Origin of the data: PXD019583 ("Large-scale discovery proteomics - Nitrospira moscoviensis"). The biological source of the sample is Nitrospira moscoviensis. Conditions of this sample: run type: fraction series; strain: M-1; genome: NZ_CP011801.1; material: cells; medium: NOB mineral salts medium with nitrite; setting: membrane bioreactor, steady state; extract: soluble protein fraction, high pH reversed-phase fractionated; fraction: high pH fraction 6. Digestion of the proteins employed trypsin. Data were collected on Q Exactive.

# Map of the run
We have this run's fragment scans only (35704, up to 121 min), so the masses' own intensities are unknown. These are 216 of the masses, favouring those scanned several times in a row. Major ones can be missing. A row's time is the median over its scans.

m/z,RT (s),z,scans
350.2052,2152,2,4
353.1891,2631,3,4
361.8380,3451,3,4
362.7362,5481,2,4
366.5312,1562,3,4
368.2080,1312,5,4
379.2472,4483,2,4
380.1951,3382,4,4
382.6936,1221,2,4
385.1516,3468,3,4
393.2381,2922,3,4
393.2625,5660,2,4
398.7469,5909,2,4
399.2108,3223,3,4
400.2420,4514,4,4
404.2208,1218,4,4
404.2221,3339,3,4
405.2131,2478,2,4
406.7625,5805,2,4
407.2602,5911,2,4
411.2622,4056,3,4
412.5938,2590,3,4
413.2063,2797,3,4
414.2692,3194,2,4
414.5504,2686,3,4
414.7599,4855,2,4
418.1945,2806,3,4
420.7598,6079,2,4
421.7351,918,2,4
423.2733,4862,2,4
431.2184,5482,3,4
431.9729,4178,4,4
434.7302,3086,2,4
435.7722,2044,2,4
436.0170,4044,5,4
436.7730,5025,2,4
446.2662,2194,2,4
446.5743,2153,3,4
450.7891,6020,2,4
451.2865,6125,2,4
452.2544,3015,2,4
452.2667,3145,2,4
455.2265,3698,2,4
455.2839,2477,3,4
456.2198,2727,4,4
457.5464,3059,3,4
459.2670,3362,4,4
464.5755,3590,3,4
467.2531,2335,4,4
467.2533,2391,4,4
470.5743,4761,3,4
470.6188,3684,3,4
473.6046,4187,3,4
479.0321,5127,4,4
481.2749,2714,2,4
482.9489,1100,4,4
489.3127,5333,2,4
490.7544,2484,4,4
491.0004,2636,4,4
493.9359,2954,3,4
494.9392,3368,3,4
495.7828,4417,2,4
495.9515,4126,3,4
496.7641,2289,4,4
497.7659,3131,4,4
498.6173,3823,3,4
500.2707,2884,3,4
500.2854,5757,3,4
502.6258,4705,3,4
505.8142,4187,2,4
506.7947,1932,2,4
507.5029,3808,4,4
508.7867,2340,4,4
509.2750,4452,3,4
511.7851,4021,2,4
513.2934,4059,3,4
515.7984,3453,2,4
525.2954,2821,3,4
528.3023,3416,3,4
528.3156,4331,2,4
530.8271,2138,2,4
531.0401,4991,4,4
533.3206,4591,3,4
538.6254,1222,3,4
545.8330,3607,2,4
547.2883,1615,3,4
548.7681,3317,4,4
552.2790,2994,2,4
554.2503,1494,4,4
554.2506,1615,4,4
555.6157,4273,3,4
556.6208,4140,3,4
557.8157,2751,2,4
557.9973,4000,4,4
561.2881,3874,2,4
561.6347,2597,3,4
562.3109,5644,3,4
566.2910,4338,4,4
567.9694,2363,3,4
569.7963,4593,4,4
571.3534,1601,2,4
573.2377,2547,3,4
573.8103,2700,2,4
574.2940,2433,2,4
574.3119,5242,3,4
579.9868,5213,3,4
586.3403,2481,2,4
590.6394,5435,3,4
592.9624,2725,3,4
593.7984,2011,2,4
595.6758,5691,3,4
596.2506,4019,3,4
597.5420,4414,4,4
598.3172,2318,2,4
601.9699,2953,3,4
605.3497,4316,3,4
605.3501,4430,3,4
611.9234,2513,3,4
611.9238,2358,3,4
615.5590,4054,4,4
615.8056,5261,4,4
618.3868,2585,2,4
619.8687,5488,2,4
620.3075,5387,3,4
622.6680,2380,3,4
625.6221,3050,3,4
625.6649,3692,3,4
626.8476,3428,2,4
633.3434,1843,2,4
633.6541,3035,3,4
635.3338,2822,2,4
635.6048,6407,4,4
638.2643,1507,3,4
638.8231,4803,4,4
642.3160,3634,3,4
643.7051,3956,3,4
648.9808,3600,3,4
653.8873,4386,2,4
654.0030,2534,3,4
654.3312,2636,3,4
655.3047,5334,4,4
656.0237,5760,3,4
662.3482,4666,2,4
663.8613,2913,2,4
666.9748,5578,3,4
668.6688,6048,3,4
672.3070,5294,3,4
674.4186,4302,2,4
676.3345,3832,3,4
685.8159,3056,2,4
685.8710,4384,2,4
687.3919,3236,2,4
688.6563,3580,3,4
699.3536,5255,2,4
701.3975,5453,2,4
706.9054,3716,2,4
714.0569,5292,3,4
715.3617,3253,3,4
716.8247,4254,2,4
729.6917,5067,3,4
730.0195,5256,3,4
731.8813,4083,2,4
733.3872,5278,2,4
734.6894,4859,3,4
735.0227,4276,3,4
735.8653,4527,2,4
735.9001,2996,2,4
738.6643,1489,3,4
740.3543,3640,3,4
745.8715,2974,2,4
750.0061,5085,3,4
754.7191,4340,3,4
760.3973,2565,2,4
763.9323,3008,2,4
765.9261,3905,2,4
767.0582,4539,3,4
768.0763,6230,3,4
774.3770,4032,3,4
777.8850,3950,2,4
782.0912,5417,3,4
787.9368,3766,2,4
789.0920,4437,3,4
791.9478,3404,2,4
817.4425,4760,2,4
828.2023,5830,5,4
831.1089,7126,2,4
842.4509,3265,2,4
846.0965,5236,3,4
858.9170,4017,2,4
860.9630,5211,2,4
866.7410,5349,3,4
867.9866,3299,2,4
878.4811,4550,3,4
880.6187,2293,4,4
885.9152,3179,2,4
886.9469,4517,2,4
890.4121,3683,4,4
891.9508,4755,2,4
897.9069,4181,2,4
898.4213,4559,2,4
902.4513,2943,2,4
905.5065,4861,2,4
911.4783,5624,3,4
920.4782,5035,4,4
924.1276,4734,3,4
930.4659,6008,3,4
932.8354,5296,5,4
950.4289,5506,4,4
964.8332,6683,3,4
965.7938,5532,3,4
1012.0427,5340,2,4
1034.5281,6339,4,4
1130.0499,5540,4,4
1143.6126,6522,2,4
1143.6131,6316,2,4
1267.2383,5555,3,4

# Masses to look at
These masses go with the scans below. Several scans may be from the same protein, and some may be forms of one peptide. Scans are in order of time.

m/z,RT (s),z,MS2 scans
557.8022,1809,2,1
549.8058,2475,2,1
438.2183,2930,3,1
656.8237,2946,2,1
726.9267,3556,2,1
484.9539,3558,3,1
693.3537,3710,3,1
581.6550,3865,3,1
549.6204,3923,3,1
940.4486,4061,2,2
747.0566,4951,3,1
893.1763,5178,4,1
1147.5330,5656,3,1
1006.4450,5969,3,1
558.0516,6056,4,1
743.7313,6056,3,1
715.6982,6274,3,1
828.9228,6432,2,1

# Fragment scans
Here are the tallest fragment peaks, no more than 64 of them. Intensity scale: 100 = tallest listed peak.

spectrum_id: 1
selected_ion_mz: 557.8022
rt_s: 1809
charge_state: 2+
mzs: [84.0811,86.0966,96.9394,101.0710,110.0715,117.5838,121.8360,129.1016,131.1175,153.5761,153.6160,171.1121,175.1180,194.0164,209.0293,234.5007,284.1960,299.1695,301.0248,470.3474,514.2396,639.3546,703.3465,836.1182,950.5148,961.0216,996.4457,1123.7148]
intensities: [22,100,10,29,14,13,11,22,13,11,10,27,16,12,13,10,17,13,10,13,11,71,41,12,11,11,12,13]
Annotation: 175.1180: y1 +R, 703.3465: y7, 171.1121: b2 +IG, 284.1960: b3 +L, 639.3546: y7-CH4SO, 299.1695: GLQ internal, 86.0966: imm. L/I, 101.0710: imm. Q
Likeliest peptide: IGLQPAGGM(ox)VR, probability 90%
Protein: histidine kinase (NITMOv2_3991, A0A0K2GHE1)

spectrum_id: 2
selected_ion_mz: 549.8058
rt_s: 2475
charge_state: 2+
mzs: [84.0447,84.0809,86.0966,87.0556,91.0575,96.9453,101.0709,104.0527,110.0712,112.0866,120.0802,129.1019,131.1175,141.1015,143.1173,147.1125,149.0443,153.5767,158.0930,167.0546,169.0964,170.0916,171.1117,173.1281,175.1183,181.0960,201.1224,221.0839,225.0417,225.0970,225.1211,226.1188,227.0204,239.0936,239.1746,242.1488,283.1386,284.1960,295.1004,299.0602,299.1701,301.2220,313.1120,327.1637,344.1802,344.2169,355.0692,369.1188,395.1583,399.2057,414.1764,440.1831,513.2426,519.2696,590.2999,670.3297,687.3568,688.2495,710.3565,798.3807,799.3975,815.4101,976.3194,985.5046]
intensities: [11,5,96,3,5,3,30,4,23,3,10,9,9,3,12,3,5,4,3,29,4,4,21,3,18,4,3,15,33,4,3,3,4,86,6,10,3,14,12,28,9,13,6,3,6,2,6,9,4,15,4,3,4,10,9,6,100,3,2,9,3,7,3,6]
Against scan 1, the neutral mass is about 15.99 Da lighter. The peaks in common include scan 1's b2, b3 and y1. Moved by the same mass: scan 1's y7 to 687.3568.
Annotation: 175.1183: y1 +R, 519.2696: y5, 590.2999: y6 +A, 687.3568: y7 +P, 344.1802: y7++, 815.4101: y8 +Q, 985.5046: y10 +GL, 171.1117: b2 +IG, 284.1960: b3 +L, 158.0930: y1-NH3, 670.3297: y7-NH3, 798.3807: y8-NH3, 143.1173: a2, 141.1015: PA-CO internal, 169.0964: PA internal, 226.1188: QP internal, 242.1488: LQ internal, 283.1386: PAGG internal, 299.1701: GLQ internal, 414.1764: PAGGM internal, 513.2426: PAGGMV internal, 84.0447: imm. Q-NH3, 86.0966: imm. L/I, 101.0709: imm. Q, 104.0527: imm. M, 112.0866: imm. R-NH3
Likeliest peptide: IGLQPAGGMVR, probability 99%
Protein: histidine kinase (NITMOv2_3991, A0A0K2GHE1)

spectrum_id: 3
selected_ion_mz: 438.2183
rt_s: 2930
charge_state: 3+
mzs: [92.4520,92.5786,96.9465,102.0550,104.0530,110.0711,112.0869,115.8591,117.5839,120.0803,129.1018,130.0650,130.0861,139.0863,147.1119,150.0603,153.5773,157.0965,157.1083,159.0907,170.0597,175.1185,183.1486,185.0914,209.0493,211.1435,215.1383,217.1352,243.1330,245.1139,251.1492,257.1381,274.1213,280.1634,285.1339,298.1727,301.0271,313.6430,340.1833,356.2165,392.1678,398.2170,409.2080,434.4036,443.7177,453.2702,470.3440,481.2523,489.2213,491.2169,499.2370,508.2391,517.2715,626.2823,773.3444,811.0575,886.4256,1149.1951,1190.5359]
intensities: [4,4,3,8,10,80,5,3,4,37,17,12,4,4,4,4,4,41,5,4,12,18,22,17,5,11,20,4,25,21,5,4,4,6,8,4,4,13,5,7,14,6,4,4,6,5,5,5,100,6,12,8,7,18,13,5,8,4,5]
Annotation: 175.1185: y1 +R, 392.1678: y3 +GC(cam), 489.2213: y4 +P, 245.1139: y4++, 626.2823: y5 +H, 313.6430: y5++, 773.3444: y6 +F, 886.4256: y7 +L, 443.7177: y7++, 508.2391: y8++ +E, 185.0914: b2 +SP, 298.1727: b3 +L, 157.1083: y1-H2O, 499.2370: y8-H2O++, 280.1634: b3-H2O, 409.2080: b4-H2O, 157.0965: a2, 183.1486: PL-CO internal, 211.1435: PL internal, 215.1383: LE-CO internal, 243.1330: LE internal, 257.1381: FH-CO internal, 285.1339: FH internal, 340.1833: PLE internal, 356.2165: LEL internal, 398.2170: LFH internal, 453.2702: PLEL internal, 102.0550: imm. E, 110.0711: imm. H, 112.0869: imm. R-NH3, 120.0803: imm. F
Likeliest peptide: SPLELFHPGC(cam)R, probability 99%
Protein: histidine kinase (NITMOv2_3991, A0A0K2GHE1)

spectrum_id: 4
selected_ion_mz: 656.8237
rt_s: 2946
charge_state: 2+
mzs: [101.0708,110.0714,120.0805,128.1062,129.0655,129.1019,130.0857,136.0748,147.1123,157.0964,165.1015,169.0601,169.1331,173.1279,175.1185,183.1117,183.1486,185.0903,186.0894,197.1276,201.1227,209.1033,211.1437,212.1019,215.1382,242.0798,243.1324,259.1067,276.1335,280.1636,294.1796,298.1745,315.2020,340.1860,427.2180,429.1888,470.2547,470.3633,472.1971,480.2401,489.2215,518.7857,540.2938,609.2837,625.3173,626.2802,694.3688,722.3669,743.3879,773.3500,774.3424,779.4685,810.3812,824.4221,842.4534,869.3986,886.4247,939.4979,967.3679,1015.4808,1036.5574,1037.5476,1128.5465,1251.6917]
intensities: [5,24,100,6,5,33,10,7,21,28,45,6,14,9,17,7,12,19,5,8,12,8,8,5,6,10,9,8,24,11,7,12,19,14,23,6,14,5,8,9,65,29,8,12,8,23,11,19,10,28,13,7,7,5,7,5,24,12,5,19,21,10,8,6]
The same neutral mass as scan 3, in a different charge state and at about the same time. Recurring here: scan 3's b2, b3, y1, y4, y5, y6 and y7.
Annotation: 175.1185: y1 +R, 489.2215: y4 +PGC(cam), 626.2802: y5 +H, 773.3500: y6 +F, 886.4247: y7 +L, 1015.4808: y8 +E, 1128.5465: y9 +L, 185.0903: b2 +SP, 298.1745: b3 +L, 427.2180: b4 +E, 540.2938: b5 +L, 824.4221: b7 +FH, 472.1971: y4-NH3, 869.3986: y7-NH3, 280.1636: b3-H2O, 157.0964: a2, 183.1486: PL-CO internal, 211.1437: PL internal, 215.1382: LE-CO internal, 243.1324: LE internal, 340.1860: PLE internal, 110.0714: imm. H, 120.0805: imm. F
Likeliest peptide: SPLELFHPGC(cam)R, probability 99%
Protein: histidine kinase (NITMOv2_3991, A0A0K2GHE1)

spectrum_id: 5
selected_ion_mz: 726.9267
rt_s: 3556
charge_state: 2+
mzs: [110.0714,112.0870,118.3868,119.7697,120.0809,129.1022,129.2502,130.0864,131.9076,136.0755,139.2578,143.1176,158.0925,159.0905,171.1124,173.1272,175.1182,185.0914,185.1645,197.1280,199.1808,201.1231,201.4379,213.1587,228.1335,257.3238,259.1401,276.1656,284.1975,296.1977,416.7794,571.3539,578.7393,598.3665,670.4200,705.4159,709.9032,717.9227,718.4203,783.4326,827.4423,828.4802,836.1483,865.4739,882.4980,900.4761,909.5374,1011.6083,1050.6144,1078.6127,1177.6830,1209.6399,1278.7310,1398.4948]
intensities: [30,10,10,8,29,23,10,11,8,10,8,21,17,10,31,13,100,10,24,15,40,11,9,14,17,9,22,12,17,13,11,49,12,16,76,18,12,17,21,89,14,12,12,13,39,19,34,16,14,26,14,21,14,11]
Annotation: 175.1182: y1 +R, 276.1656: y2 +T, 571.3539: y5 +PVV, 670.4200: y6 +V, 900.4761: y8 +DD, 284.1975: b3 +LLG, 783.4326: b7, 882.4980: b8 +V, 1078.6127: b10 +PV, 1177.6830: b11 +V, 1278.7310: b12 +T, 158.0925: y1-NH3, 259.1401: y2-NH3, 1209.6399: y11-NH3, 865.4739: b8-NH3, 199.1808: a2, 717.9227: parent-H2O++, 718.4203: parent-NH3++, 143.1176: LG-CO internal, 171.1124: LG internal, 173.1272: VT-CO internal, 197.1280: VP internal, 201.1231: VT internal, 296.1977: VPV internal, 112.0870: imm. R-NH3
Likeliest peptide: LLGLRDDVPVVTR, probability 99%
Protein: Putative Phosphoglycolate phosphatase (NITMOv2_2001, A0A0K2GBU9)

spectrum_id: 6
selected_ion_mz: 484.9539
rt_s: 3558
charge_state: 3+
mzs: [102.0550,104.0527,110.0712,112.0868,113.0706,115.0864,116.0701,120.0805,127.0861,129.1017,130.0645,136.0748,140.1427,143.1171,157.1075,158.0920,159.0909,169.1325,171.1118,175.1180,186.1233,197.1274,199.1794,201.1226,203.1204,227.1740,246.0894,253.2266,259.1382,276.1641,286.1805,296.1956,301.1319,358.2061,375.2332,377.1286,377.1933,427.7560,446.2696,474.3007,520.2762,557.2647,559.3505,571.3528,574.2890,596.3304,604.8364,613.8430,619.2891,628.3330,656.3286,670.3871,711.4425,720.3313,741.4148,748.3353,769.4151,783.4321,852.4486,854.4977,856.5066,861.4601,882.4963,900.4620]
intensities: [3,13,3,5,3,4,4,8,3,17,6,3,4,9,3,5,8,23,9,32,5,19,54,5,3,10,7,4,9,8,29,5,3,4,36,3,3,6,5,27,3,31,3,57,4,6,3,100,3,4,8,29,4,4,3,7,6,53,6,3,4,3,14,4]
Same neutral mass as scan 5, in a different charge state and at about the same time. Shared peaks include scan 5's b7, b8, y1, y2 and y5.
Annotation: 175.1180: y1 +R, 276.1641: y2 +T, 375.2332: y3 +V, 474.3007: y4 +V, 571.3528: y5 +P, 286.1805: y5++, 613.8430: y11++, 670.3871: y12++ +L, 227.1740: b2 +LL, 783.4321: b7, 882.4963: b8 +V, 157.1075: y1-H2O, 158.0920: y1-NH3, 259.1382: y2-NH3, 358.2061: y3-NH3, 520.2762: y9-NH3++, 604.8364: y11-H2O++, 199.1794: a2, 143.1171: LG-CO internal, 169.1325: VP-CO internal, 171.1118: LG internal, 197.1274: VP internal, 201.1226: VT internal, 296.1956: VPV internal, 112.0868: imm. R-NH3
Likeliest peptide: LLGLRDDVPVVTR, probability 99%
Protein: Putative Phosphoglycolate phosphatase (NITMOv2_2001, A0A0K2GBU9)

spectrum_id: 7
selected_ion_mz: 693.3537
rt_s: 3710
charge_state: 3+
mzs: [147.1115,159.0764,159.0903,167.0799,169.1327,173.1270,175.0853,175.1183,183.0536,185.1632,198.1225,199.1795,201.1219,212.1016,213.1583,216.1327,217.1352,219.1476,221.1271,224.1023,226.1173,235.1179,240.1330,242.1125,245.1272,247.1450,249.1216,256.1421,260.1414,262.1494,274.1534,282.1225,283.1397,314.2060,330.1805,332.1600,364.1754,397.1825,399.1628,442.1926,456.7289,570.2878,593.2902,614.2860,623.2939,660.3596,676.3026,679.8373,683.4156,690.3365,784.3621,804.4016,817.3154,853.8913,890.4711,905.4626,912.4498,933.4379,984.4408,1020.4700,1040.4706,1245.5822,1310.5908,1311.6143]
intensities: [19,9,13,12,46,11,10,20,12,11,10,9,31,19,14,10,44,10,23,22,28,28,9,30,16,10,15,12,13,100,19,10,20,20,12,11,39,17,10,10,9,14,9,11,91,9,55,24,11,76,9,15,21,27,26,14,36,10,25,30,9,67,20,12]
Annotation: 175.1183: y1 +R, 262.1494: y2 +S, 676.3026: y6, 804.4016: y7 +K, 933.4379: y8 +E, 1020.4700: y9 +S, 1245.5822: y11 +PQ, 623.2939: y11++, 679.8373: y12++ +L, 159.0764: b2 +GT, 245.1272: y2-NH3, 614.2860: y11-H2O++, 242.1125: b3-H2O, 314.2060: TVL internal, 442.1926: PQSE internal, 570.2878: PQSEK internal
Likeliest peptide: GTTFTVLLPQSEKPMADSR, probability 99%
Protein: histidine kinase (NITMOv2_3991, A0A0K2GHE1)

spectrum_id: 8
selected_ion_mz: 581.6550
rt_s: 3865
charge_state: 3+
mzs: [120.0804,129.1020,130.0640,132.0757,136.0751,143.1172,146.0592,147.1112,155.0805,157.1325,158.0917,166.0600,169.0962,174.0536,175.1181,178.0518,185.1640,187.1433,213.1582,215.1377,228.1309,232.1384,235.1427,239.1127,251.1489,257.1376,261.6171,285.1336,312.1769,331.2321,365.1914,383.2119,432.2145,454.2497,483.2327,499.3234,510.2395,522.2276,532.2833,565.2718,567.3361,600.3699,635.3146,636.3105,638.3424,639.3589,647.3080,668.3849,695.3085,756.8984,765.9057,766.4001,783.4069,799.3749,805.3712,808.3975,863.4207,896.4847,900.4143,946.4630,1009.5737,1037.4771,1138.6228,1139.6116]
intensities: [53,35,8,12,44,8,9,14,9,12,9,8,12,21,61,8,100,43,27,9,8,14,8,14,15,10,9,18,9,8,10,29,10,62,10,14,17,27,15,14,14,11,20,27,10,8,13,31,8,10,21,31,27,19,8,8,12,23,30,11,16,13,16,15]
Annotation: 175.1181: y1 +R, 312.1769: y2 +H, 383.2119: y3 +A, 454.2497: y4 +A, 567.3361: y5 +L, 668.3849: y6 +T, 783.4069: y7 +D, 896.4847: y8 +L, 1009.5737: y9 +L, 1138.6228: y10 +E, 638.3424: y11++ +H, 765.9057: y14++ +PGT, 213.1582: b2 +VL, 158.0917: y1-NH3, 756.8984: y14-H2O++, 185.1640: a2, 522.2276: PGTHE internal, 635.3146: PGTHEL internal
Likeliest peptide: VLPGTHELLDTLAAHR, probability 99%
Protein: Putative Phosphoglycolate phosphatase (NITMOv2_2001, A0A0K2GBU9)

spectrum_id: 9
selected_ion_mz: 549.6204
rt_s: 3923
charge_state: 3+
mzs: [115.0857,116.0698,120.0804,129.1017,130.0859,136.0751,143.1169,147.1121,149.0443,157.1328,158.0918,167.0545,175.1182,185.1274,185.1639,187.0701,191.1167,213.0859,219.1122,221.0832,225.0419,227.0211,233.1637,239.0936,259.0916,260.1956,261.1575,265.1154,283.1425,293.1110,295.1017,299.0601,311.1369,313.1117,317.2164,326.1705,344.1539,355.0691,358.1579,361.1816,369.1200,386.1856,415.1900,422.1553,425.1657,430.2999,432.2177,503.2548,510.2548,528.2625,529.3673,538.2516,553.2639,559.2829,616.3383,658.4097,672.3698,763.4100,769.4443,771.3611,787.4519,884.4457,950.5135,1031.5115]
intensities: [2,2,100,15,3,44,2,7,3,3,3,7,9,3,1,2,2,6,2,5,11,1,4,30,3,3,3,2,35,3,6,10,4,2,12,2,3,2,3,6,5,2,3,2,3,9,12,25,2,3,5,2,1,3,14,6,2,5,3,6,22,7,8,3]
Annotation: 175.1182: y1 +R, 361.1816: y3 +GE, 432.2177: y4 +A, 503.2548: y5 +A, 616.3383: y6 +L, 763.4100: y7 +F, 219.1122: b2 +FA, 559.2829: b5 +KPD, 771.3611: b7 +PD, 386.1856: b7++, 884.4457: b8 +L, 1031.5115: b9 +F, 158.0918: y1-NH3, 344.1539: y3-NH3, 415.1900: y4-NH3, 191.1167: a2, 326.1705: PDL internal, 425.1657: PDPD internal, 538.2516: PDPDL internal, 120.0804: imm. F
Likeliest peptide: FAKPDPDLFLAAGER, probability 99%
Protein: Putative Phosphoglycolate phosphatase (NITMOv2_2001, A0A0K2GBU9)
Further peaks fit a co-eluting peptide: FYEEVLGLK (2+, m/z 549.29): 147.1121: y1, 260.1956: y2, 311.1369: b2, 317.2164: y3, 430.2999: y4, 529.3673: y5, 658.4097: y6, 787.4519: y7, 950.5135: y8

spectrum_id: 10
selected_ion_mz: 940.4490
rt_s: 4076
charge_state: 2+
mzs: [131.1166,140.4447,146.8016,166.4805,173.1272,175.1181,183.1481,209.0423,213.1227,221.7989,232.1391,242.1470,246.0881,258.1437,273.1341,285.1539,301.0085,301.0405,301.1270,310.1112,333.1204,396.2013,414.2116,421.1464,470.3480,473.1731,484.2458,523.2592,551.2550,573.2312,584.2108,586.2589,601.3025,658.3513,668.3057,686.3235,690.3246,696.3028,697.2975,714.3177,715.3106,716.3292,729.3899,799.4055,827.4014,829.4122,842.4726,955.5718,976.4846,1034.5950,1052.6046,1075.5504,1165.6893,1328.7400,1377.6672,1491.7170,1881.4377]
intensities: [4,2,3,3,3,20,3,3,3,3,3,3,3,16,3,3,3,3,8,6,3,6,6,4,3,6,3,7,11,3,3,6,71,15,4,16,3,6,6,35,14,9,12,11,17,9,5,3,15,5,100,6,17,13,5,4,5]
Annotation: 175.1181: y1 +R, 601.3025: y5, 716.3292: y6 +D, 829.4122: y7 +L, 976.4846: y8 +F, 1075.5504: y9 +V, 1377.6672: y12 +SNT, 1491.7170: y13 +N, 258.1437: b3 +SGL, 573.2312: b6-NH3, 333.1204: MNS internal
Likeliest peptide: SGLMNSNTVFLDPNTNR, probability 99%
Protein: Putative Lipoprotein, TraT related (NITMOv2_4832, A0A0K2GJR9)

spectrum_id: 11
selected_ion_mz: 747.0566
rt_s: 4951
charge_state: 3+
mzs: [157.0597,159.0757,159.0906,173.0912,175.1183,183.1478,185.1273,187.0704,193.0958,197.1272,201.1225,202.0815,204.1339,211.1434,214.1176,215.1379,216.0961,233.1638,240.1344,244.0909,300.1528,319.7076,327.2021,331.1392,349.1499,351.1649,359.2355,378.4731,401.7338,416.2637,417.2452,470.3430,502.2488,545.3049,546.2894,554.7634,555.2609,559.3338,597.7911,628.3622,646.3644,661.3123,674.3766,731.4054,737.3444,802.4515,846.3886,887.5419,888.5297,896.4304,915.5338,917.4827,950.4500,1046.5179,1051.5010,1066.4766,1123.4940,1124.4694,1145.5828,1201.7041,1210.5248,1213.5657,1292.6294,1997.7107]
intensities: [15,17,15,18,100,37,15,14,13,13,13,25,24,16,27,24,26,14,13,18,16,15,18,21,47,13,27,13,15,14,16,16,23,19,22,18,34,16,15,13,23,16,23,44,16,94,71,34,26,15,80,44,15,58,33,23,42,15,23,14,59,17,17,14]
Annotation: 175.1183: y1 +R, 417.2452: y3 +LE, 546.2894: y4 +E, 661.3123: y5 +D, 846.3886: y7 +GQ, 1066.4766: y9 +GY, 1123.4940: y10 +G, 1210.5248: y11 +S, 559.3338: b5, 646.3644: b6 +S, 802.4515: b8 +VG, 401.7338: b8++, 915.5338: b9 +L, 628.3622: b6-H2O, 887.5419: a9, 202.0815: SGG internal, 349.1499: YGQ internal
Likeliest peptide: RAFALSVGLLSGGYGQDELER isolated at M+1, probability 99%
Protein: Putative Phosphoglycolate phosphatase (NITMOv2_2001, A0A0K2GBU9)

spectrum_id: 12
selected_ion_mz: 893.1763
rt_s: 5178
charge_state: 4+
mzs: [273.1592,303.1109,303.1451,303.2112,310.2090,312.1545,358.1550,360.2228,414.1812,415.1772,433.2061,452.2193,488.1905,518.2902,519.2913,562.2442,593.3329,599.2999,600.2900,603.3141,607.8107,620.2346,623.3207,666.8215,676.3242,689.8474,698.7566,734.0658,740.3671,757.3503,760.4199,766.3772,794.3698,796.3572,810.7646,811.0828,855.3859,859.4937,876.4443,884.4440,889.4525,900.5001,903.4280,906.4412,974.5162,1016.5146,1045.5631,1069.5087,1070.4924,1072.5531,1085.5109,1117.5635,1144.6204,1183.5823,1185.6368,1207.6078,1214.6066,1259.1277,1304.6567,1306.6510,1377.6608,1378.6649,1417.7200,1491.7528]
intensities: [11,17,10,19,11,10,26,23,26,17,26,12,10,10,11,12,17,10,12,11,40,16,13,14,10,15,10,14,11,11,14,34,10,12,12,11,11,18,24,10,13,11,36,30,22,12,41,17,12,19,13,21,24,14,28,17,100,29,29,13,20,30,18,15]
Annotation: 303.2112: y2 +RK, 519.2913: y4 +TD, 760.4199: y6 +QI, 859.4937: y7 +V, 974.5162: y8 +D, 1045.5631: y9 +A, 1144.6204: y10 +V, 1304.6567: y11 +C(cam), 1417.7200: y12 +L, 1259.1277: y22++, 303.1109: b4, 1117.5635: y19-H2O++, 620.2346: b7-H2O, 415.1772: EEGV internal
Likeliest peptide: GMGGMGFPGMQPPAREEGVTYLC(cam)VADVQITDRK isolated at M+2, probability 90%
Protein: Putative Lipoprotein, TraT related (NITMOv2_4832, A0A0K2GJR9)

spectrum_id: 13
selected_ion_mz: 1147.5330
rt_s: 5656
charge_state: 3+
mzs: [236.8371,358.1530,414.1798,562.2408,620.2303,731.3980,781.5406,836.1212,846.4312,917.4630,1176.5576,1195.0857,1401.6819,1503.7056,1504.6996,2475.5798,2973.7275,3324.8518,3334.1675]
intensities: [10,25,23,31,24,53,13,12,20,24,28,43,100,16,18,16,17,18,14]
Annotation: 731.3980: y6, 846.4312: y7 +D, 917.4630: y8 +A, 1176.5576: y10 +C(cam)V, 1195.0857: y21++, 1401.6819: y25++, 1503.7056: y27++ +GF, 620.2303: b7-H2O, 414.1798: PGMQ internal
Likeliest peptide: GMGGMGFPGMQPPAREEGVTYLC(cam)VADVQITDR isolated at M+1, probability 60%
Protein: Putative Lipoprotein, TraT related (NITMOv2_4832, A0A0K2GJR9), if the peptide is right

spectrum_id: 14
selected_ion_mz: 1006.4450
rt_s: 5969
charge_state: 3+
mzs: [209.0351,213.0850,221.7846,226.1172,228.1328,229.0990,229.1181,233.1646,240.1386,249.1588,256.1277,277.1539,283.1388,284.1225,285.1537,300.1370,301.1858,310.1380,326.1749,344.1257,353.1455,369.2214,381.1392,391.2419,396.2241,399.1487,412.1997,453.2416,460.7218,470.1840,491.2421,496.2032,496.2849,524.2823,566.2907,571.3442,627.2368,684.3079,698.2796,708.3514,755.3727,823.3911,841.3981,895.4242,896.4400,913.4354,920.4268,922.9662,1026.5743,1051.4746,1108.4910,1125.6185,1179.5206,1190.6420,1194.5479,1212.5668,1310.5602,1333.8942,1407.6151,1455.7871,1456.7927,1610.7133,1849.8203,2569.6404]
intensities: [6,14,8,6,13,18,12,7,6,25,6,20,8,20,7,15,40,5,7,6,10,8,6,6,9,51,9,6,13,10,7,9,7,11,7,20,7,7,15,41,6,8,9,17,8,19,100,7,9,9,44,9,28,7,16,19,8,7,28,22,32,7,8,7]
Annotation: 708.3514: y6, 823.3911: y7 +D, 412.1997: y7++, 920.4268: y8 +P, 460.7218: y8++, 1051.4746: y9 +M, 1108.4910: y10 +G, 1179.5206: y11 +A, 1310.5602: y12 +M, 1407.6151: y13 +P, 226.1172: b3 +AGP, 283.1388: b4 +G, 524.2823: b7 +AGI, 755.3727: b10 +SSG, 913.4354: b12 +GT, 1212.5668: b15 +PMA, 1610.7133: b19, 895.4242: b12-H2O, 1194.5479: b15-H2O, 496.2849: a7, 213.0850: DP internal, 229.0990: PM internal, 256.1277: GTP internal, 284.1225: PAD internal, 300.1370: PMA internal, 344.1257: DPM internal, 396.2241: PGAGI internal, 399.1487: PADD internal, 496.2032: PADDP internal
Likeliest peptide: AGPGAGISSGGTPMAPADDPMAGMPDMSALMR, probability 90%
Protein: Putative Lipoprotein, TraT related (NITMOv2_4832, A0A0K2GJR9)

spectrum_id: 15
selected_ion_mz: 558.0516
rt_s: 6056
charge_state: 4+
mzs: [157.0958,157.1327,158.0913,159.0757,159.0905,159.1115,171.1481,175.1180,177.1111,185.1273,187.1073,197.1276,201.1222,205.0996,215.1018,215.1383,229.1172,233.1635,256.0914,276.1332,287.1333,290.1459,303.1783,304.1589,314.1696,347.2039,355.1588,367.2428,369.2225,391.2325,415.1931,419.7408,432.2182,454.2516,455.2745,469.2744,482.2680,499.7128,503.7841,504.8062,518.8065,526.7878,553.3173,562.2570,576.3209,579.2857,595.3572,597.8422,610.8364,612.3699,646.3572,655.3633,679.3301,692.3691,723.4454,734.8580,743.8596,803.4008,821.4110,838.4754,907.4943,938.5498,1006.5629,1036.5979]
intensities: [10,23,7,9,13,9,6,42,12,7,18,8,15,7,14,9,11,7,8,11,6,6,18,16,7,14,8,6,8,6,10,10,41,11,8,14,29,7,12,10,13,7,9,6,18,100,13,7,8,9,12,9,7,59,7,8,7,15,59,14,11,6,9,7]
Annotation: 175.1180: y1 +R, 304.1589: y2 +E, 432.2182: y3 +Q, 579.2857: y4 +F, 290.1459: y4++, 692.3691: y5 +I, 821.4110: y6 +E, 367.2428: b3 +RPL, 482.2680: b4 +D, 595.3572: b5 +L, 723.4454: b6 +K, 838.4754: b7 +D, 419.7408: b7++, 469.2744: b8++ +V, 518.8065: b9++ +V, 576.3209: b10++ +D, 158.0913: y1-NH3, 287.1333: y2-NH3, 415.1931: y3-NH3, 562.2570: y4-NH3, 803.4008: y6-H2O, 159.0757: AS internal, 159.1115: SV-CO internal, 187.1073: SV internal, 201.1222: LD-CO internal, 215.1018: DV internal, 229.1172: LD internal, 276.1332: FQ internal, 314.1696: DVV internal
Likeliest peptide: RPLDLKDVVDASVEIFQER, probability 99%
Protein: histidine kinase (NITMOv2_3991, A0A0K2GHE1)

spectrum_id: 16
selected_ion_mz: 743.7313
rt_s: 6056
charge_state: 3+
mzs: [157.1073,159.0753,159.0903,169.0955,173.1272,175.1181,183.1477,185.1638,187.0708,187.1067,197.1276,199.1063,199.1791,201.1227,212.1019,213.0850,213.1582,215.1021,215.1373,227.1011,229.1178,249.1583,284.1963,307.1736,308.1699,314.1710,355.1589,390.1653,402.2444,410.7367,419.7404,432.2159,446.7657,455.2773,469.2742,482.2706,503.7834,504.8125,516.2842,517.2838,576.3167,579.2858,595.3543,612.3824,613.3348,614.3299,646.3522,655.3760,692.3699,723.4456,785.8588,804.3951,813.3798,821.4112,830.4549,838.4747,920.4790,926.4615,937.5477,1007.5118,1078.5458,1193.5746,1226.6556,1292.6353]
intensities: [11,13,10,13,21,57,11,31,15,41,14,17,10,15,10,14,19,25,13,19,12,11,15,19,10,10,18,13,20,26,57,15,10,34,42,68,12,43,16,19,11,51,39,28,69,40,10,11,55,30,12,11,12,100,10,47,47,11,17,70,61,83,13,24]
Same neutral mass as scan 15, at another charge and at about the same time. Recurring here: scan 15's b7++, b8++, b10++, y1, y3, y4, y5 and y6.
Annotation: 175.1181: y1 +R, 432.2159: y3 +QE, 579.2858: y4 +F, 692.3699: y5 +I, 821.4112: y6 +E, 920.4790: y7 +V, 1007.5118: y8 +S, 1078.5458: y9 +A, 1193.5746: y10 +D, 1292.6353: y11 +V, 482.2706: b4, 595.3543: b5 +L, 723.4456: b6 +K, 838.4747: b7 +D, 419.7404: b7++, 937.5477: b8 +V, 469.2742: b8++, 576.3167: b10++ +VD, 157.1073: y1-H2O, 410.7367: b7-H2O++, 646.3522: b12-H2O++, 159.0753: AS internal, 169.0955: SV-H2O internal, 187.0708: DA internal, 187.1067: SV internal, 201.1227: LD-CO internal, 215.1021: DV internal, 229.1178: LD internal, 314.1710: DVV internal
Likeliest peptide: RPLDLKDVVDASVEIFQER, probability 99%
Protein: histidine kinase (NITMOv2_3991, A0A0K2GHE1)

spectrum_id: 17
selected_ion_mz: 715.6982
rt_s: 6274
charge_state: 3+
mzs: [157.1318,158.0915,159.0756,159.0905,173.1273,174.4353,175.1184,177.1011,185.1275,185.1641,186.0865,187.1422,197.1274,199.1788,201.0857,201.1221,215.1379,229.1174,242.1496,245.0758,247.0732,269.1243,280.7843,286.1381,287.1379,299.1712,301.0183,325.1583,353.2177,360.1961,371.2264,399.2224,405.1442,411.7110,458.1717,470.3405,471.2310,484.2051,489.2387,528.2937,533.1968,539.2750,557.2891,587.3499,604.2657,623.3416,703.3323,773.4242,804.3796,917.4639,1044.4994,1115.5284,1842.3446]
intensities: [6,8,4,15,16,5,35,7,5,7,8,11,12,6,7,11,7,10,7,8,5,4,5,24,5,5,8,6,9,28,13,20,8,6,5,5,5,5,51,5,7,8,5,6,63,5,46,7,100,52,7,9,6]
Annotation: 175.1184: y1 +R, 360.1961: y3 +GQ, 489.2387: y4 +E, 604.2657: y5 +D, 703.3323: y6 +V, 804.3796: y7 +T, 917.4639: y8 +I, 229.1174: b2 +LD, 286.1381: b3 +G, 399.2224: b4 +I, 1044.4994: b10, 1115.5284: b11 +A, 158.0915: y1-NH3, 471.2310: y4-H2O, 623.3416: b6-NH3, 201.1221: a2, 371.2264: a4, 157.1318: AI-CO internal, 159.0756: SA internal, 185.1275: AI internal, 186.0865: GQ internal, 187.1422: IT-CO internal, 197.1274: IT-H2O internal, 215.1379: IT internal, 242.1496: IQ internal, 245.0758: DE internal, 247.0732: MD internal, 405.1442: SAMD internal
Likeliest peptide: LDGIIQSAMDAIITVDEGQR, probability 99%
Protein: histidine kinase (NITMOv2_3991, A0A0K2GHE1)

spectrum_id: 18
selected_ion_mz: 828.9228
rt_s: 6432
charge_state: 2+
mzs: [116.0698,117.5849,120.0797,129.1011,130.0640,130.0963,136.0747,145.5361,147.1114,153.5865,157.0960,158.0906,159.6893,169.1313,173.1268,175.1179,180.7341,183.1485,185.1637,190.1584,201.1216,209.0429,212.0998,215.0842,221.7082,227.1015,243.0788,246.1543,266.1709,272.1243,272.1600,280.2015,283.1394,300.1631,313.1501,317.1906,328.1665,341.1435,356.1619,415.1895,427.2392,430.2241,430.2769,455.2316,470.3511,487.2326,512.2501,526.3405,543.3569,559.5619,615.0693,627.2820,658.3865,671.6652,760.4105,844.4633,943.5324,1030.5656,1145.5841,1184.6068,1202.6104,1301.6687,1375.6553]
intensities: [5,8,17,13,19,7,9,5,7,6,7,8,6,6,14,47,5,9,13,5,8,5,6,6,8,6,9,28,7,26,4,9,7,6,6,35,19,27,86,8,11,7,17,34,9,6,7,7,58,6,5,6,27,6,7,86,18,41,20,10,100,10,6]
Annotation: 175.1179: y1 +R, 246.1543: y2 +A, 317.1906: y3 +A, 430.2769: y4 +L, 543.3569: y5 +L, 658.3865: y6 +D, 844.4633: y7 +W, 943.5324: y8 +V, 1030.5656: y9 +S, 1145.5841: y10 +D, 1202.6104: y11 +G, 1301.6687: y12 +V, 243.0788: b2 +C(pyrocam)V, 356.1619: b3 +I, 455.2316: b4 +V, 512.2501: b5 +G, 627.2820: b6 +D, 158.0906: y1-NH3, 300.1631: y3-NH3, 526.3405: y5-NH3, 1184.6068: y11-H2O, 215.0842: a2, 328.1665: a3, 129.1011: VG-CO internal, 157.0960: VG internal, 272.1243: VGD internal
Likeliest peptide: C(pyrocam)VIVGDSVWDLLAAR, probability 75%
Protein: Putative Phosphoglycolate phosphatase (NITMOv2_2001, A0A0K2GBU9), if the peptide is right

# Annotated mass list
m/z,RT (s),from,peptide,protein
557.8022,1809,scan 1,IGLQPAGGM(ox)VR,histidine kinase (A0A0K2GHE1)
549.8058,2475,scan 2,IGLQPAGGMVR,histidine kinase (A0A0K2GHE1)
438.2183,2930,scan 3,SPLELFHPGC(cam)R,histidine kinase (A0A0K2GHE1)
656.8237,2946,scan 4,SPLELFHPGC(cam)R,histidine kinase (A0A0K2GHE1)
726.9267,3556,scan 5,LLGLRDDVPVVTR,Putative Phosphoglycolate phosphatase (A0A0K2GBU9)
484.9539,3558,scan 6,LLGLRDDVPVVTR,Putative Phosphoglycolate phosphatase (A0A0K2GBU9)
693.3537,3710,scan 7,GTTFTVLLPQSEKPMADSR,histidine kinase (A0A0K2GHE1)
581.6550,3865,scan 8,VLPGTHELLDTLAAHR,Putative Phosphoglycolate phosphatase (A0A0K2GBU9)
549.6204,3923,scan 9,FAKPDPDLFLAAGER,Putative Phosphoglycolate phosphatase (A0A0K2GBU9)
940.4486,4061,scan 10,SGLMNSNTVFLDPNTNR,"Putative Lipoprotein, TraT related (A0A0K2GJR9)"
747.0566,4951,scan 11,RAFALSVGLLSGGYGQDELER isolated at M+1,Putative Phosphoglycolate phosphatase (A0A0K2GBU9)
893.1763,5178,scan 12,GMGGMGFPGMQPPAREEGVTYLC(cam)VADVQITDRK isolated at M+2,"Putative Lipoprotein, TraT related (A0A0K2GJR9)"
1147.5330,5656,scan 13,GMGGMGFPGMQPPAREEGVTYLC(cam)VADVQITDR isolated at M+1 (uncertain),"Putative Lipoprotein, TraT related (A0A0K2GJR9), if the peptide is right"
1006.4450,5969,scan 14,AGPGAGISSGGTPMAPADDPMAGMPDMSALMR,"Putative Lipoprotein, TraT related (A0A0K2GJR9)"
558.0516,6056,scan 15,RPLDLKDVVDASVEIFQER,histidine kinase (A0A0K2GHE1)
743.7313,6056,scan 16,RPLDLKDVVDASVEIFQER,histidine kinase (A0A0K2GHE1)
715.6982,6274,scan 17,LDGIIQSAMDAIITVDEGQR,histidine kinase (A0A0K2GHE1)
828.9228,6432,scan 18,C(pyrocam)VIVGDSVWDLLAAR (uncertain),"Putative Phosphoglycolate phosphatase (A0A0K2GBU9), if the peptide is right"

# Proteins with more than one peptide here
- Scans 1, 2, 3, 4, 7, 15, 16 and 17: 5 peptides of histidine kinase (NITMOv2_3991, A0A0K2GHE1). These scans cover residues 160-179, 331-341, 483-501, 550-560 and 619-637 of its 637 residues.
- Scans 5, 6, 8, 9 and 11: 4 peptides of Putative Phosphoglycolate phosphatase (NITMOv2_2001, A0A0K2GBU9). These scans cover residues 97-112, 132-144, 149-163 and 186-206 of its 231 residues. Scan 18 may belong here too.
- Scans 10, 12 and 14: 3 peptides of Putative Lipoprotein, TraT related (NITMOv2_4832, A0A0K2GJR9). These scans cover residues 21-37, 101-132 and 139-171 of its 225 residues. Scan 13 may belong here too.